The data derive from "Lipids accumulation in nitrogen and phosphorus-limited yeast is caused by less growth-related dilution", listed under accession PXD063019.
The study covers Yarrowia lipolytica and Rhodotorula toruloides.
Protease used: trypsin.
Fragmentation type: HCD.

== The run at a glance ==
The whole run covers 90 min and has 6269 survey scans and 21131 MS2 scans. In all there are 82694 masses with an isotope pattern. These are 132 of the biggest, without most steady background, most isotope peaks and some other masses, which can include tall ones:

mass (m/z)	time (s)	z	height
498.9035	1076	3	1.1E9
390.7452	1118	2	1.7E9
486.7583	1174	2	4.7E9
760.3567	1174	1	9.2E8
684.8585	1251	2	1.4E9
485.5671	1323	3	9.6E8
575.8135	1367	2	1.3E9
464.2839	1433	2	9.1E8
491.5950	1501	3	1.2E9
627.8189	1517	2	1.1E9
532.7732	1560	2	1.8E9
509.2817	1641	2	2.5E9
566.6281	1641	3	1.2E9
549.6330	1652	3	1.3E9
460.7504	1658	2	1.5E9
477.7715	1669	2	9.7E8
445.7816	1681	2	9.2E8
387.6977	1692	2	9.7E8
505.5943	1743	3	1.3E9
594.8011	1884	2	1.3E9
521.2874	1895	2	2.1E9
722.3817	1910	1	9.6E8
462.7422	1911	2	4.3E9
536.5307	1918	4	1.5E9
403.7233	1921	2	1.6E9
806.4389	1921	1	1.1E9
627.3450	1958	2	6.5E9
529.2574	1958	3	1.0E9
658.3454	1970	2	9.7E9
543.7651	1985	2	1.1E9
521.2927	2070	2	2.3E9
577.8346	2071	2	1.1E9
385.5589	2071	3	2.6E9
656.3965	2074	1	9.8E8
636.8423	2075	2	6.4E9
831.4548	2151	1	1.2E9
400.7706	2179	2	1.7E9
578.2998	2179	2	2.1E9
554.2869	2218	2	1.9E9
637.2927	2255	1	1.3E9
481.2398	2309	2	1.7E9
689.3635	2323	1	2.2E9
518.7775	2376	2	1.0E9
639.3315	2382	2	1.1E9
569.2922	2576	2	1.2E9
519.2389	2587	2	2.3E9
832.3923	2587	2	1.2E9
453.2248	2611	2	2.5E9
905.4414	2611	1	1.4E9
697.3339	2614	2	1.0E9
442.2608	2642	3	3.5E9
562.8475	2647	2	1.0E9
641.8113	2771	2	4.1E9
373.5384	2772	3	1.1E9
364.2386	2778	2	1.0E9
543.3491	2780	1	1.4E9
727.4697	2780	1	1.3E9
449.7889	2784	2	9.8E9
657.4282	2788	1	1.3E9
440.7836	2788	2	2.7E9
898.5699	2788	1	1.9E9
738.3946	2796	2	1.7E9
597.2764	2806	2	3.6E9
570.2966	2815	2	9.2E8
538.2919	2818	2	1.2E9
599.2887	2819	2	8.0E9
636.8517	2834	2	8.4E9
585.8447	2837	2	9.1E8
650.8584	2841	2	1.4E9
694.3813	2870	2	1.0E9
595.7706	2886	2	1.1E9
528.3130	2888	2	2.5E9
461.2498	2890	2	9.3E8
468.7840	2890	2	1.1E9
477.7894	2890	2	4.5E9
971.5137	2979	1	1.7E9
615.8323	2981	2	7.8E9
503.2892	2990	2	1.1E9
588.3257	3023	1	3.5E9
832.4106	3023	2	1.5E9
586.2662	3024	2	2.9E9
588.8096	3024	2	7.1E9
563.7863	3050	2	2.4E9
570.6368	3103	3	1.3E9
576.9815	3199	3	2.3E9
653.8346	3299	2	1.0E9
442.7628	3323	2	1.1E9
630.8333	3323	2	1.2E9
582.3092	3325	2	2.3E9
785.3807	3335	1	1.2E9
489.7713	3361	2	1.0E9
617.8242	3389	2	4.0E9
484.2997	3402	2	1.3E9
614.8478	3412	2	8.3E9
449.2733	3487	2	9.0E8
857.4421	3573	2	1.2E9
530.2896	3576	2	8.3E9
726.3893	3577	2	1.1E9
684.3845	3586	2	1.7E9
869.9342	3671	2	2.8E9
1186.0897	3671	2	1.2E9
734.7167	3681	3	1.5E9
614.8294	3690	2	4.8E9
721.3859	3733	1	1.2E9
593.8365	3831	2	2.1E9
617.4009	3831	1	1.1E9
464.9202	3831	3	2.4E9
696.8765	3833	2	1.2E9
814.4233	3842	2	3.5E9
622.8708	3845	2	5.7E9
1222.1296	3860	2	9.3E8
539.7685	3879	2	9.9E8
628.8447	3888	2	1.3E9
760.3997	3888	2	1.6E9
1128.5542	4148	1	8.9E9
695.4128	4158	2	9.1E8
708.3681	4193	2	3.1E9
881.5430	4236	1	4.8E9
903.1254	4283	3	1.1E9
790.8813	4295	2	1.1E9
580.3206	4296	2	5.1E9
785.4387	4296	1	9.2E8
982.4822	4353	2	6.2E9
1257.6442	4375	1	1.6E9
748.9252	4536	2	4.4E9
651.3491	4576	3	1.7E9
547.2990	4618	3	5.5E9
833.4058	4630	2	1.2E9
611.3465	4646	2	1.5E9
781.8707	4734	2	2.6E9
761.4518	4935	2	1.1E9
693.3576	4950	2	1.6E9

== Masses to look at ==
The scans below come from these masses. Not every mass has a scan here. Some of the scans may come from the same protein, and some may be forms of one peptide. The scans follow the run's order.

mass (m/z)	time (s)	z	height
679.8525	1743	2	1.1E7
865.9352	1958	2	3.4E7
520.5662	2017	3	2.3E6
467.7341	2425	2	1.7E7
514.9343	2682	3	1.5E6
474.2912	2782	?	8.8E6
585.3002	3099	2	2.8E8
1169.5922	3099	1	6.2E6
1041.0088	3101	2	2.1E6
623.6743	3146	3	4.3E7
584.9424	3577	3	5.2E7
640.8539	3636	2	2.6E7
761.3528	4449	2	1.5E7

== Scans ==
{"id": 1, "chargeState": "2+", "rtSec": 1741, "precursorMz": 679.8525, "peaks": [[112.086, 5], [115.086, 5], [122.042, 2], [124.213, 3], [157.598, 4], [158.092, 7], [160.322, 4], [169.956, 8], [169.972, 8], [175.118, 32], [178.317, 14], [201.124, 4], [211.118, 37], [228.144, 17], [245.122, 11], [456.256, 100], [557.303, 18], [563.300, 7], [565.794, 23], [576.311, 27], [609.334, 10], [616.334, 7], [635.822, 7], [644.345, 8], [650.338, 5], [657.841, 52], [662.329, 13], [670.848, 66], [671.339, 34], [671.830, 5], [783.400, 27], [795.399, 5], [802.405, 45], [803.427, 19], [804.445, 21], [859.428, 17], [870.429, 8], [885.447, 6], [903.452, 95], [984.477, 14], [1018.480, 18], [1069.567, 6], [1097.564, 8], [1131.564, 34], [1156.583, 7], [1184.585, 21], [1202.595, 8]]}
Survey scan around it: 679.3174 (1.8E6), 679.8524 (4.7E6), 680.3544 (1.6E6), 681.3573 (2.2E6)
Ranking:
* ARLDTPESNLSR (prob. 99%)
From: Inositol-1-monophosphatase (AAT19DRAFT_13708, A0A2T0ACD3)
Identified fragments: immonium R-NH3 = 112.086; y1-NH3 = 158.092; y1 = 175.118; int LS = 201.124; b2-NH3 = 211.118; b2 = 228.144; y2-NH3 = 245.122; b4 = 456.256; b5 = 557.303; y5 = 576.311; y11-NH3++ = 635.822; y11++ = 644.345; precursor-H2O++ = 670.848; precursor-NH3++ = 671.339; b7 = 783.400; y7 = 802.405; b8 = 870.429; y8-H2O = 885.447; y8 = 903.452; b9 = 984.477; y9 = 1018.480; a10 = 1069.567; b10 = 1097.564; y10 = 1131.564; b11 = 1184.585

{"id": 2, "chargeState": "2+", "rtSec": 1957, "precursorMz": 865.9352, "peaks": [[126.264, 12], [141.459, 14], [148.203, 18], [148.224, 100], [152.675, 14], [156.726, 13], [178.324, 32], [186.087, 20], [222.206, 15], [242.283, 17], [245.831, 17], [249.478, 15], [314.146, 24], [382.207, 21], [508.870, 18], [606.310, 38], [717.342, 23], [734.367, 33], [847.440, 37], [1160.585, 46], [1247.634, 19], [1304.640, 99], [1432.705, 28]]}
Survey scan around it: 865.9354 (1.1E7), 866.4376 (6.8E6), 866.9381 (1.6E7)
Ranking:
* GGALGAGSGGAQIQGTEATK (prob. 90%)
From: cytochrome-b5 reductase (FGENESH: predicted gene_7.5, A0A0K3CDE6)
Identified fragments: b3 = 186.087; int GGAQ = 314.146; y6 = 606.310; y7-NH3 = 717.342; y7 = 734.367; y8 = 847.440; y12 = 1160.585; y13 = 1247.634; y14 = 1304.640; y16 = 1432.705

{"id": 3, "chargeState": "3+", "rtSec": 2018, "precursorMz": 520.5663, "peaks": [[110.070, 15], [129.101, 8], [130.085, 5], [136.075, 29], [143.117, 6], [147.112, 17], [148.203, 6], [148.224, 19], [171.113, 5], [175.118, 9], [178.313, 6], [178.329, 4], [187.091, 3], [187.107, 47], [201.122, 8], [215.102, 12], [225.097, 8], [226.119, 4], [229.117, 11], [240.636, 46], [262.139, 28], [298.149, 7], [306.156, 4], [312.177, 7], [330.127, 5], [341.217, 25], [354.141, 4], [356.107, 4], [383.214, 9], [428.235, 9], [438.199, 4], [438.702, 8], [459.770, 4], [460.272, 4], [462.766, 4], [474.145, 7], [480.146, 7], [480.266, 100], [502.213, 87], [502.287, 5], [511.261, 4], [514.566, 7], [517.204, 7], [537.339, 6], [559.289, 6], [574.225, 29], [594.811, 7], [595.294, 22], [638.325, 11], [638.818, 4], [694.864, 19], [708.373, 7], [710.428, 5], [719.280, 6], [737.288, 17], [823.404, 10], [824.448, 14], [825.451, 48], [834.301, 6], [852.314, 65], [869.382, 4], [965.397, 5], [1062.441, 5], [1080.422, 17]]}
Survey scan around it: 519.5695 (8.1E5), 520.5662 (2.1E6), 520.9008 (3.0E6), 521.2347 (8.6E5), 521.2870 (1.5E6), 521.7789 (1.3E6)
Ranking:
* HSEYGYDLDPAHR (prob. 99%)
From: serine C-palmitoyltransferase (FGENESH: predicted gene_10.103, A0A0K3CLU2)
Identified fragments: immonium H = 110.070; immonium Y = 136.075; y1 = 175.118; int DL-CO = 201.122; b2 = 225.097; int DL = 229.117; y4++ = 240.636; y5++ = 298.149; int PAH = 306.156; y2 = 312.177; b3 = 354.141; y3 = 383.214; y4 = 480.266; precursor-H2O+++ = 514.566; b4 = 517.204; b5 = 574.225; y5 = 595.294; y6 = 708.373; b6-H2O = 719.280; b6 = 737.288; y7 = 823.404; b7-H2O = 834.301; b7 = 852.314; b8 = 965.397; b9 = 1080.422
Probably mixed in: DVDATPVPPK (2+), giving y1 = 147.112; b2 = 215.102; b3 = 330.127; y3 = 341.217; b5 = 502.213; y5 = 537.339; y8 = 824.448

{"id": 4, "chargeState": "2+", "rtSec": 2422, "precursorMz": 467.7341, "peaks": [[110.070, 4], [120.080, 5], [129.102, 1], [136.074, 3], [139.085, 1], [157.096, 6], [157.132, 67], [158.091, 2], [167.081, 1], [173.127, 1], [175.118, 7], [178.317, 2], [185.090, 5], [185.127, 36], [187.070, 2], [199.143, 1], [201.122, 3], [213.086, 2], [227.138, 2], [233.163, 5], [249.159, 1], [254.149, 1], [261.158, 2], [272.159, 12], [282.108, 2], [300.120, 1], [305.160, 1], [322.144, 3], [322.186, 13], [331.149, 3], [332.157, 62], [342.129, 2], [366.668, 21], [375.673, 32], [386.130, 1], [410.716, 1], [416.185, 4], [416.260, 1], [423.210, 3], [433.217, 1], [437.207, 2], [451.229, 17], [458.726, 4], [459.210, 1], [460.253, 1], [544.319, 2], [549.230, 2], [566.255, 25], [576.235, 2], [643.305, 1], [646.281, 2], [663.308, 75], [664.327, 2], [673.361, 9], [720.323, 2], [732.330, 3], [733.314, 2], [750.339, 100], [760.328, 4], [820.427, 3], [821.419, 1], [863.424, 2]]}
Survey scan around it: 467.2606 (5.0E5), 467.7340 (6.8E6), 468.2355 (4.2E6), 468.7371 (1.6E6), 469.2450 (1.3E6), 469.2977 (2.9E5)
Ranking:
* ALSPDEFR (prob. 99%)
From: cytochrome-b5 reductase (FGENESH: predicted gene_7.5, A0A0K3CDE6)
Identified fragments: immonium F = 120.080; int SP-CO = 157.096; a2 = 157.132; y1-NH3 = 158.091; int SP-H2O = 167.081; int LS-CO = 173.127; y1 = 175.118; int SP = 185.090; b2 = 185.127; int LS = 201.122; int PD = 213.086; b3-H2O = 254.149; b3 = 272.159; int SPD-H2O = 282.108; int SPD = 300.120; y2-NH3 = 305.160; y2 = 322.186; y5++ = 332.157; int PDE = 342.129; y6-H2O++ = 366.668; y6++ = 375.673; y7-H2O++ = 423.210; y3-H2O = 433.217; y3 = 451.229; precursor-H2O++ = 458.726; y4-NH3 = 549.230; y4 = 566.255; y5-NH3 = 646.281; y5 = 663.308; y6-H2O = 732.330; y6-NH3 = 733.314; y6 = 750.339; y7 = 863.424

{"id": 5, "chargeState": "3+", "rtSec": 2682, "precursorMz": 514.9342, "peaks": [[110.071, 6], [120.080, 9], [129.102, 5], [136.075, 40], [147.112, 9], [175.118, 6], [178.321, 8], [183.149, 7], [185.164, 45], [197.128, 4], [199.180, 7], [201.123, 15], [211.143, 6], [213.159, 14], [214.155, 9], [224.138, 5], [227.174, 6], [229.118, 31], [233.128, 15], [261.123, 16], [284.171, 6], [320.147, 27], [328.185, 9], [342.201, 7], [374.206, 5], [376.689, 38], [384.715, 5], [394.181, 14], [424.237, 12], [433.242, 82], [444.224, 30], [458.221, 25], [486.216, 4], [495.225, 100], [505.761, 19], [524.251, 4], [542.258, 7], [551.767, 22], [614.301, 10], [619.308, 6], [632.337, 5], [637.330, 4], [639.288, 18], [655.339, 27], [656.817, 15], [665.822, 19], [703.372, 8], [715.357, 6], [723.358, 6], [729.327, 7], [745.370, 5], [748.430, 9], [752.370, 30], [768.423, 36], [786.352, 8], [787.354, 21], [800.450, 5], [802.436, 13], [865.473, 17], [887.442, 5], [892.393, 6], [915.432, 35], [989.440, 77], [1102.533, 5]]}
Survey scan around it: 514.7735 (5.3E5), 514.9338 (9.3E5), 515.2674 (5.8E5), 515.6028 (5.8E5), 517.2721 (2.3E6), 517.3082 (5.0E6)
Ranking:
* IVEVIPYN[Deamidated]HNTSR (prob. 95%)
From: cytochrome-b5 reductase (FGENESH: predicted gene_7.5, A0A0K3CDE6)
Identified fragments: immonium H = 110.071; immonium Y = 136.075; y1 = 175.118; a2 = 185.164; b2 = 213.159; int VEV = 328.185; b3 = 342.201; int IPY = 374.206; y8-H2O++ = 486.216; y8++ = 495.225; y9++ = 551.767; y5 = 614.301; y11-H2O++ = 656.817; y11++ = 665.822; y12++ = 715.357; y6 = 729.327; y7 = 892.393; y8 = 989.440; y9 = 1102.533

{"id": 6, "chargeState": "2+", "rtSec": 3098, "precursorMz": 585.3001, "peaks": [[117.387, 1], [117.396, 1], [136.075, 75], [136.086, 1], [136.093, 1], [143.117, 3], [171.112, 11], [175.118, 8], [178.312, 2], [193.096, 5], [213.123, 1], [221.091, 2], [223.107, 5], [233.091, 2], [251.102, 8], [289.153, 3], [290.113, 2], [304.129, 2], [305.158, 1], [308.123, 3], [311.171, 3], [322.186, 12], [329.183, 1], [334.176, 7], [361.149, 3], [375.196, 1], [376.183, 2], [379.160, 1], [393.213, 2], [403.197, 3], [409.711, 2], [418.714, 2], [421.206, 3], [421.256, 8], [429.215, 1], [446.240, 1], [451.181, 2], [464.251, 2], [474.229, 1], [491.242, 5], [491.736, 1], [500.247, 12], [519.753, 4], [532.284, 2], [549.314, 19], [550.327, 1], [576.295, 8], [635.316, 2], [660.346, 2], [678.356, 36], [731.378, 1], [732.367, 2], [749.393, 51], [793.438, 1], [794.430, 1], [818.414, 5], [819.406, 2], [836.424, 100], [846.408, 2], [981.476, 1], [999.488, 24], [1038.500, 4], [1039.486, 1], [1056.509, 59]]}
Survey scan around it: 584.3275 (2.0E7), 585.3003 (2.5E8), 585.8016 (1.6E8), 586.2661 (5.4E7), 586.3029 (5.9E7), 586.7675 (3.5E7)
Ranking:
* LGYSAEQVFR (prob. 99%)
From: cytochrome-b5 reductase (FGENESH: predicted gene_7.5, A0A0K3CDE6)
Identified fragments: immonium Y = 136.075; a2 = 143.117; b2 = 171.112; y1 = 175.118; int GY-CO = 193.096; int GY = 221.091; int YS-CO = 223.107; int YS-H2O = 233.091; int YS = 251.102; int GYS-H2O = 290.113; y2-NH3 = 305.158; int GYS = 308.123; y2 = 322.186; b3 = 334.176; y6++ = 375.196; int GYSA = 379.160; a4 = 393.213; b4-H2O = 403.197; y7-H2O++ = 409.711; y7++ = 418.714; b4 = 421.206; y3 = 421.256; int YSAE = 451.181; b5-H2O = 474.229; y8-H2O++ = 491.242; y8-NH3++ = 491.736; y8++ = 500.247; y9-H2O++ = 519.753; y4-NH3 = 532.284; y4 = 549.314; precursor-H2O++ = 576.295; y5-H2O = 660.346; y5 = 678.356; y6-H2O = 731.378; y6-NH3 = 732.367; y6 = 749.393; y7-H2O = 818.414; y7 = 836.424; y8-H2O = 981.476; y8 = 999.488; y9-H2O = 1038.500; y9-NH3 = 1039.486; y9 = 1056.509

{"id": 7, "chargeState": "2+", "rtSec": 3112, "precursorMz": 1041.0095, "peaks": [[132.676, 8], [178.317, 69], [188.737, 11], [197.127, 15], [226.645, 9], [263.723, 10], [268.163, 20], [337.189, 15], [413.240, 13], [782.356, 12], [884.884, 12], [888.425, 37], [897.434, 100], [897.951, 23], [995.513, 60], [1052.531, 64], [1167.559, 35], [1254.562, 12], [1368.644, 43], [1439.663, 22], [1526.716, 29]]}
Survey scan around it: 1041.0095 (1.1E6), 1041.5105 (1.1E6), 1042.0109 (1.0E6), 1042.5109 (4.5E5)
Ranking:
* SSIPVASAGGSN[Deamidated]GPPPTADELR (prob. 90%)
From: Cell polarity protein, Tea1 (FGENESH: predicted gene_5.529, A0A0K3CDX1)
Identified fragments: int PV = 197.127; int PVA = 268.163; y19-H2O++ = 888.425; y19++ = 897.434; y9 = 995.513; y10 = 1052.531; y11 = 1167.559; y14 = 1368.644; y15 = 1439.663; y16 = 1526.716

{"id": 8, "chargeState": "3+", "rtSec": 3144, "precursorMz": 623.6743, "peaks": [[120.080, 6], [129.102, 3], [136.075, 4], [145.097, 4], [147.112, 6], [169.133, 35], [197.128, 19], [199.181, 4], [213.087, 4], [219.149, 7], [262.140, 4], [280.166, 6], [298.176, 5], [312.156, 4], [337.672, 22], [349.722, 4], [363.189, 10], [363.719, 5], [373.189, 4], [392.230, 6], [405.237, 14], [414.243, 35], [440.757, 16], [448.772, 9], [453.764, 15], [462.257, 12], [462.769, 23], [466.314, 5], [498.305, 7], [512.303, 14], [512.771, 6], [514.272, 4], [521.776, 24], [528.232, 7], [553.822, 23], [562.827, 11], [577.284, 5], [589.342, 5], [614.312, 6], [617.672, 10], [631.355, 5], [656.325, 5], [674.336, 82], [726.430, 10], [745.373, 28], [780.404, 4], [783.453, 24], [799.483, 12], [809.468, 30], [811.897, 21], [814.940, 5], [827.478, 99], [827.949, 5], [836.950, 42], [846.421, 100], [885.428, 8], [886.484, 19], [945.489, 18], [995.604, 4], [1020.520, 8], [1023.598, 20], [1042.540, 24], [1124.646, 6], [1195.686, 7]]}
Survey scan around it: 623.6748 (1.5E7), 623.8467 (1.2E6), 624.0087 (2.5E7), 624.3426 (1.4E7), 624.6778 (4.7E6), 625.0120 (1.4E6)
Ranking:
* PVIRPYTPVTAPDVTDK (prob. 99%)
From: cytochrome-b5 reductase (FGENESH: predicted gene_7.5, A0A0K3CDE6)
Identified fragments: y1-H2O = 129.102; immonium Y = 136.075; y1 = 147.112; a2 = 169.133; b2 = 197.128; int PD = 213.087; y2 = 262.140; int TPV-H2O = 280.166; int TPV = 298.176; int PDV = 312.156; y6++ = 337.672; y3 = 363.189; b6++ = 363.719; y7++ = 373.189; b7-H2O++ = 405.237; b7++ = 414.243; b8-H2O++ = 453.764; y4 = 462.257; b8++ = 462.769; b4 = 466.314; b9++ = 512.303; y10-H2O++ = 512.771; y10++ = 521.776; int PDVTD = 528.232; b10-H2O++ = 553.822; b10++ = 562.827; y5 = 577.284; b11-H2O++ = 589.342; precursor-H2O+++ = 617.672; y6-H2O = 656.325; y6 = 674.336; b6 = 726.430; y7 = 745.373; y14++ = 780.404; a7 = 799.483; b7-H2O = 809.468; b7 = 827.478; y15-H2O++ = 827.949; y15++ = 836.950; y8 = 846.421; y16++ = 886.484; y9 = 945.489; a9 = 995.604; b9 = 1023.598; y10 = 1042.540; b10 = 1124.646; b11 = 1195.686

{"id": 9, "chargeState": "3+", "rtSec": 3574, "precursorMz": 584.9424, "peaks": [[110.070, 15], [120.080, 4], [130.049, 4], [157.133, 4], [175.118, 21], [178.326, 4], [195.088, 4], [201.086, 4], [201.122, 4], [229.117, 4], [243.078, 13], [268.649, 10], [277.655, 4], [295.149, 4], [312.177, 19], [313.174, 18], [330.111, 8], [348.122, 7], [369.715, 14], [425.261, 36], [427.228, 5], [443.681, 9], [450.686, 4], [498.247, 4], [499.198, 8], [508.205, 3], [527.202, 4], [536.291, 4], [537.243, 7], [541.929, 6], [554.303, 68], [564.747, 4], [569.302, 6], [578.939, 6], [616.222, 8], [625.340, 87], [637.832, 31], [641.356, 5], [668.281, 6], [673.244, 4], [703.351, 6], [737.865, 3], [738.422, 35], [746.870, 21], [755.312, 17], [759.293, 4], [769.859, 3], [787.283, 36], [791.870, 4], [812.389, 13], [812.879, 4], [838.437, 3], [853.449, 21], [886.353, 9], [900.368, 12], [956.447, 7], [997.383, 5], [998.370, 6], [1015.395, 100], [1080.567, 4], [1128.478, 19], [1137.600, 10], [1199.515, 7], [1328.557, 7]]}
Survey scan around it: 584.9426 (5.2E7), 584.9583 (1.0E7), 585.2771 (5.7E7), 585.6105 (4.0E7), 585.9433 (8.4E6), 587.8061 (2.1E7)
Ranking:
* [Acetyl]-SMSMHGNLDLAELHR (prob. 99%)
From: Inositol-1-monophosphatase (AAT19DRAFT_13708, A0A2T0ACD3)
Identified fragments: immonium H = 110.070; b1 = 130.049; y1 = 175.118; int HG = 195.088; int AE = 201.086; int LD-CO = 201.122; int LD = 229.117; b2-H2O = 243.078; y4-H2O++ = 268.649; y4++ = 277.655; y2-NH3 = 295.149; y2 = 312.177; y5++ = 313.174; b3-H2O = 330.111; b3 = 348.122; y6++ = 369.715; y3 = 425.261; y7++ = 427.228; b8++ = 450.686; y13+++ = 498.247; b9-H2O++ = 499.198; b9++ = 508.205; y4-H2O = 536.291; y14+++ = 541.929; y4 = 554.303; b10++ = 564.747; y10++ = 569.302; precursor-H2O+++ = 578.939; b5 = 616.222; y5 = 625.340; y11++ = 637.832; b6 = 673.244; y12++ = 703.351; y13-H2O++ = 737.865; y6 = 738.422; y13++ = 746.870; a7 = 759.293; b7 = 787.283; y14++ = 812.389; y7 = 853.449; b8 = 900.368; b9-H2O = 997.383; b9-NH3 = 998.370; b9 = 1015.395; y9 = 1080.567; b10 = 1128.478; y10 = 1137.600; b11 = 1199.515; b12 = 1328.557

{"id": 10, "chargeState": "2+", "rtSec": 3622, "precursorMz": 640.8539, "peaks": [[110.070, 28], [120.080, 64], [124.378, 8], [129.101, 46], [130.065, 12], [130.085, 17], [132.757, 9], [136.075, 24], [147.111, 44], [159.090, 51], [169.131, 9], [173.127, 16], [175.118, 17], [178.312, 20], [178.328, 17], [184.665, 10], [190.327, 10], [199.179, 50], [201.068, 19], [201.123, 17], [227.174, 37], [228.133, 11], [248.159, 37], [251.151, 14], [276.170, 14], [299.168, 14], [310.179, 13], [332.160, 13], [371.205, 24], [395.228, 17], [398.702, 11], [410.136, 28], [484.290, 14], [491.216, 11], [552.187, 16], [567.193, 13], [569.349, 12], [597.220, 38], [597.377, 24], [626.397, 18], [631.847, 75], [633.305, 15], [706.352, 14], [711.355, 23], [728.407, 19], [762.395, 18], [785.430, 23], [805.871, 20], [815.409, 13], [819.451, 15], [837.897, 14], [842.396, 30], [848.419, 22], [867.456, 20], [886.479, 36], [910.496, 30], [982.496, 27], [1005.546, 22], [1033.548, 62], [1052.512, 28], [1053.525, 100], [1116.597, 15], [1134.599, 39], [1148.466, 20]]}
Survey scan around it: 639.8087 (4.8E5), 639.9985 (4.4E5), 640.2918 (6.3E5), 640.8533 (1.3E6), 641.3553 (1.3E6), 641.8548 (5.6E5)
Ranking:
* RVDILMGTFTK (prob. 99%)
From: serine C-palmitoyltransferase (FGENESH: predicted gene_10.103, A0A0K3CLU2)
Identified fragments: immonium F = 120.080; y1-H2O = 129.101; y1-NH3 = 130.085; y1 = 147.111; y2 = 248.159; b3 = 371.205; y3 = 395.228; b4 = 484.290; b5 = 597.377; precursor-H2O++ = 631.847; b6 = 728.407; b7 = 785.430; b8 = 886.479; y8 = 910.496; a9 = 1005.546; b9 = 1033.548; b10-H2O = 1116.597; b10 = 1134.599

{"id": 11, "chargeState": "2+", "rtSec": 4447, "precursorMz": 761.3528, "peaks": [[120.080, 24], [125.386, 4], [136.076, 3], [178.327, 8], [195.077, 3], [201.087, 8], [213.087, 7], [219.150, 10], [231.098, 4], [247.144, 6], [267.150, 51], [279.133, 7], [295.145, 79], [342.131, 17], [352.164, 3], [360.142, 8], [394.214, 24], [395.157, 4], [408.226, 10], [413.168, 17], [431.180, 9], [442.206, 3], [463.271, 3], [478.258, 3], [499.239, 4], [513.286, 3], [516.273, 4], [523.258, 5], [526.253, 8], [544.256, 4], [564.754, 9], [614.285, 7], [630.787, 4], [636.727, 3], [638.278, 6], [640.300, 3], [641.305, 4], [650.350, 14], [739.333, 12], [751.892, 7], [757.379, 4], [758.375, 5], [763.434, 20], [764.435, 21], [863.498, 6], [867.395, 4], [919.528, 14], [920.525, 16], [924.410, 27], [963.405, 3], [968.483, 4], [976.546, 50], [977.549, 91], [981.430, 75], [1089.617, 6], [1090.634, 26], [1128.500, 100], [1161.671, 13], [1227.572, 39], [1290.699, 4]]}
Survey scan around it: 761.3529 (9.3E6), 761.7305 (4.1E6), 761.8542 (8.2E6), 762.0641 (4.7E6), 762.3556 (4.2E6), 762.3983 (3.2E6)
Ranking:
* FFVFGGQTDDGGFK (prob. 99%)
From: Cell polarity protein, Tea1 (FGENESH: predicted gene_5.529, A0A0K3CDX1)
Identified fragments: immonium F = 120.080; int FV-CO = 219.150; int FV = 247.144; a2 = 267.150; b2 = 295.145; b3 = 394.214; y4 = 408.226; y5 = 523.258; y11++ = 564.754; y12++ = 614.285; y6 = 638.278; y7 = 739.333; y8 = 867.395; y9 = 924.410; y10 = 981.430; y11 = 1128.500; y12 = 1227.572

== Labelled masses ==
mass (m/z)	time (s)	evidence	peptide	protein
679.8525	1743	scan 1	ARLDTPESNLSR	Inositol-1-monophosphatase (A0A2T0ACD3)
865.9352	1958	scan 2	GGALGAGSGGAQIQGTEATK	cytochrome-b5 reductase (A0A0K3CDE6)
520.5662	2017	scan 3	HSEYGYDLDPAHR	serine C-palmitoyltransferase (A0A0K3CLU2)
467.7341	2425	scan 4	ALSPDEFR	cytochrome-b5 reductase (A0A0K3CDE6)
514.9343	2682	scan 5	IVEVIPYN[Deamidated]HNTSR	cytochrome-b5 reductase (A0A0K3CDE6)
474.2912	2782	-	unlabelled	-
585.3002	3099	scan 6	LGYSAEQVFR	cytochrome-b5 reductase (A0A0K3CDE6)
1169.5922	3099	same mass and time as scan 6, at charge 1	LGYSAEQVFR	cytochrome-b5 reductase (A0A0K3CDE6)
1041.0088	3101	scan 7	SSIPVASAGGSN[Deamidated]GPPPTADELR	Cell polarity protein, Tea1 (A0A0K3CDX1)
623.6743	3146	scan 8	PVIRPYTPVTAPDVTDK	cytochrome-b5 reductase (A0A0K3CDE6)
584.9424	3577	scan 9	[Acetyl]-SMSMHGNLDLAELHR	Inositol-1-monophosphatase (A0A2T0ACD3)
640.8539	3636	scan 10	RVDILMGTFTK	serine C-palmitoyltransferase (A0A0K3CLU2)
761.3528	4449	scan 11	FFVFGGQTDDGGFK	Cell polarity protein, Tea1 (A0A0K3CDX1)

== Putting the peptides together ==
- Scans 1 and 9: 2 peptides of Inositol-1-monophosphatase (AAT19DRAFT_13708, A0A2T0ACD3). These scans cover residues 2-16 and 232-243 of its 378 residues.
- Scans 2, 4, 5, 6 and 8: 5 peptides of cytochrome-b5 reductase (FGENESH: predicted gene_7.5, A0A0K3CDE6). These scans cover residues 73-92, 103-110, 114-126, 162-178 and 358-367 of its 368 residues.
- Scans 3 and 10: 2 peptides of serine C-palmitoyltransferase (FGENESH: predicted gene_10.103, A0A0K3CLU2). These scans cover residues 209-221 and 539-549 of its 747 residues.
- Scans 7 and 11: 2 peptides of Cell polarity protein, Tea1 (FGENESH: predicted gene_5.529, A0A0K3CDX1). These scans cover residues 296-309 and 540-561 of its 1533 residues.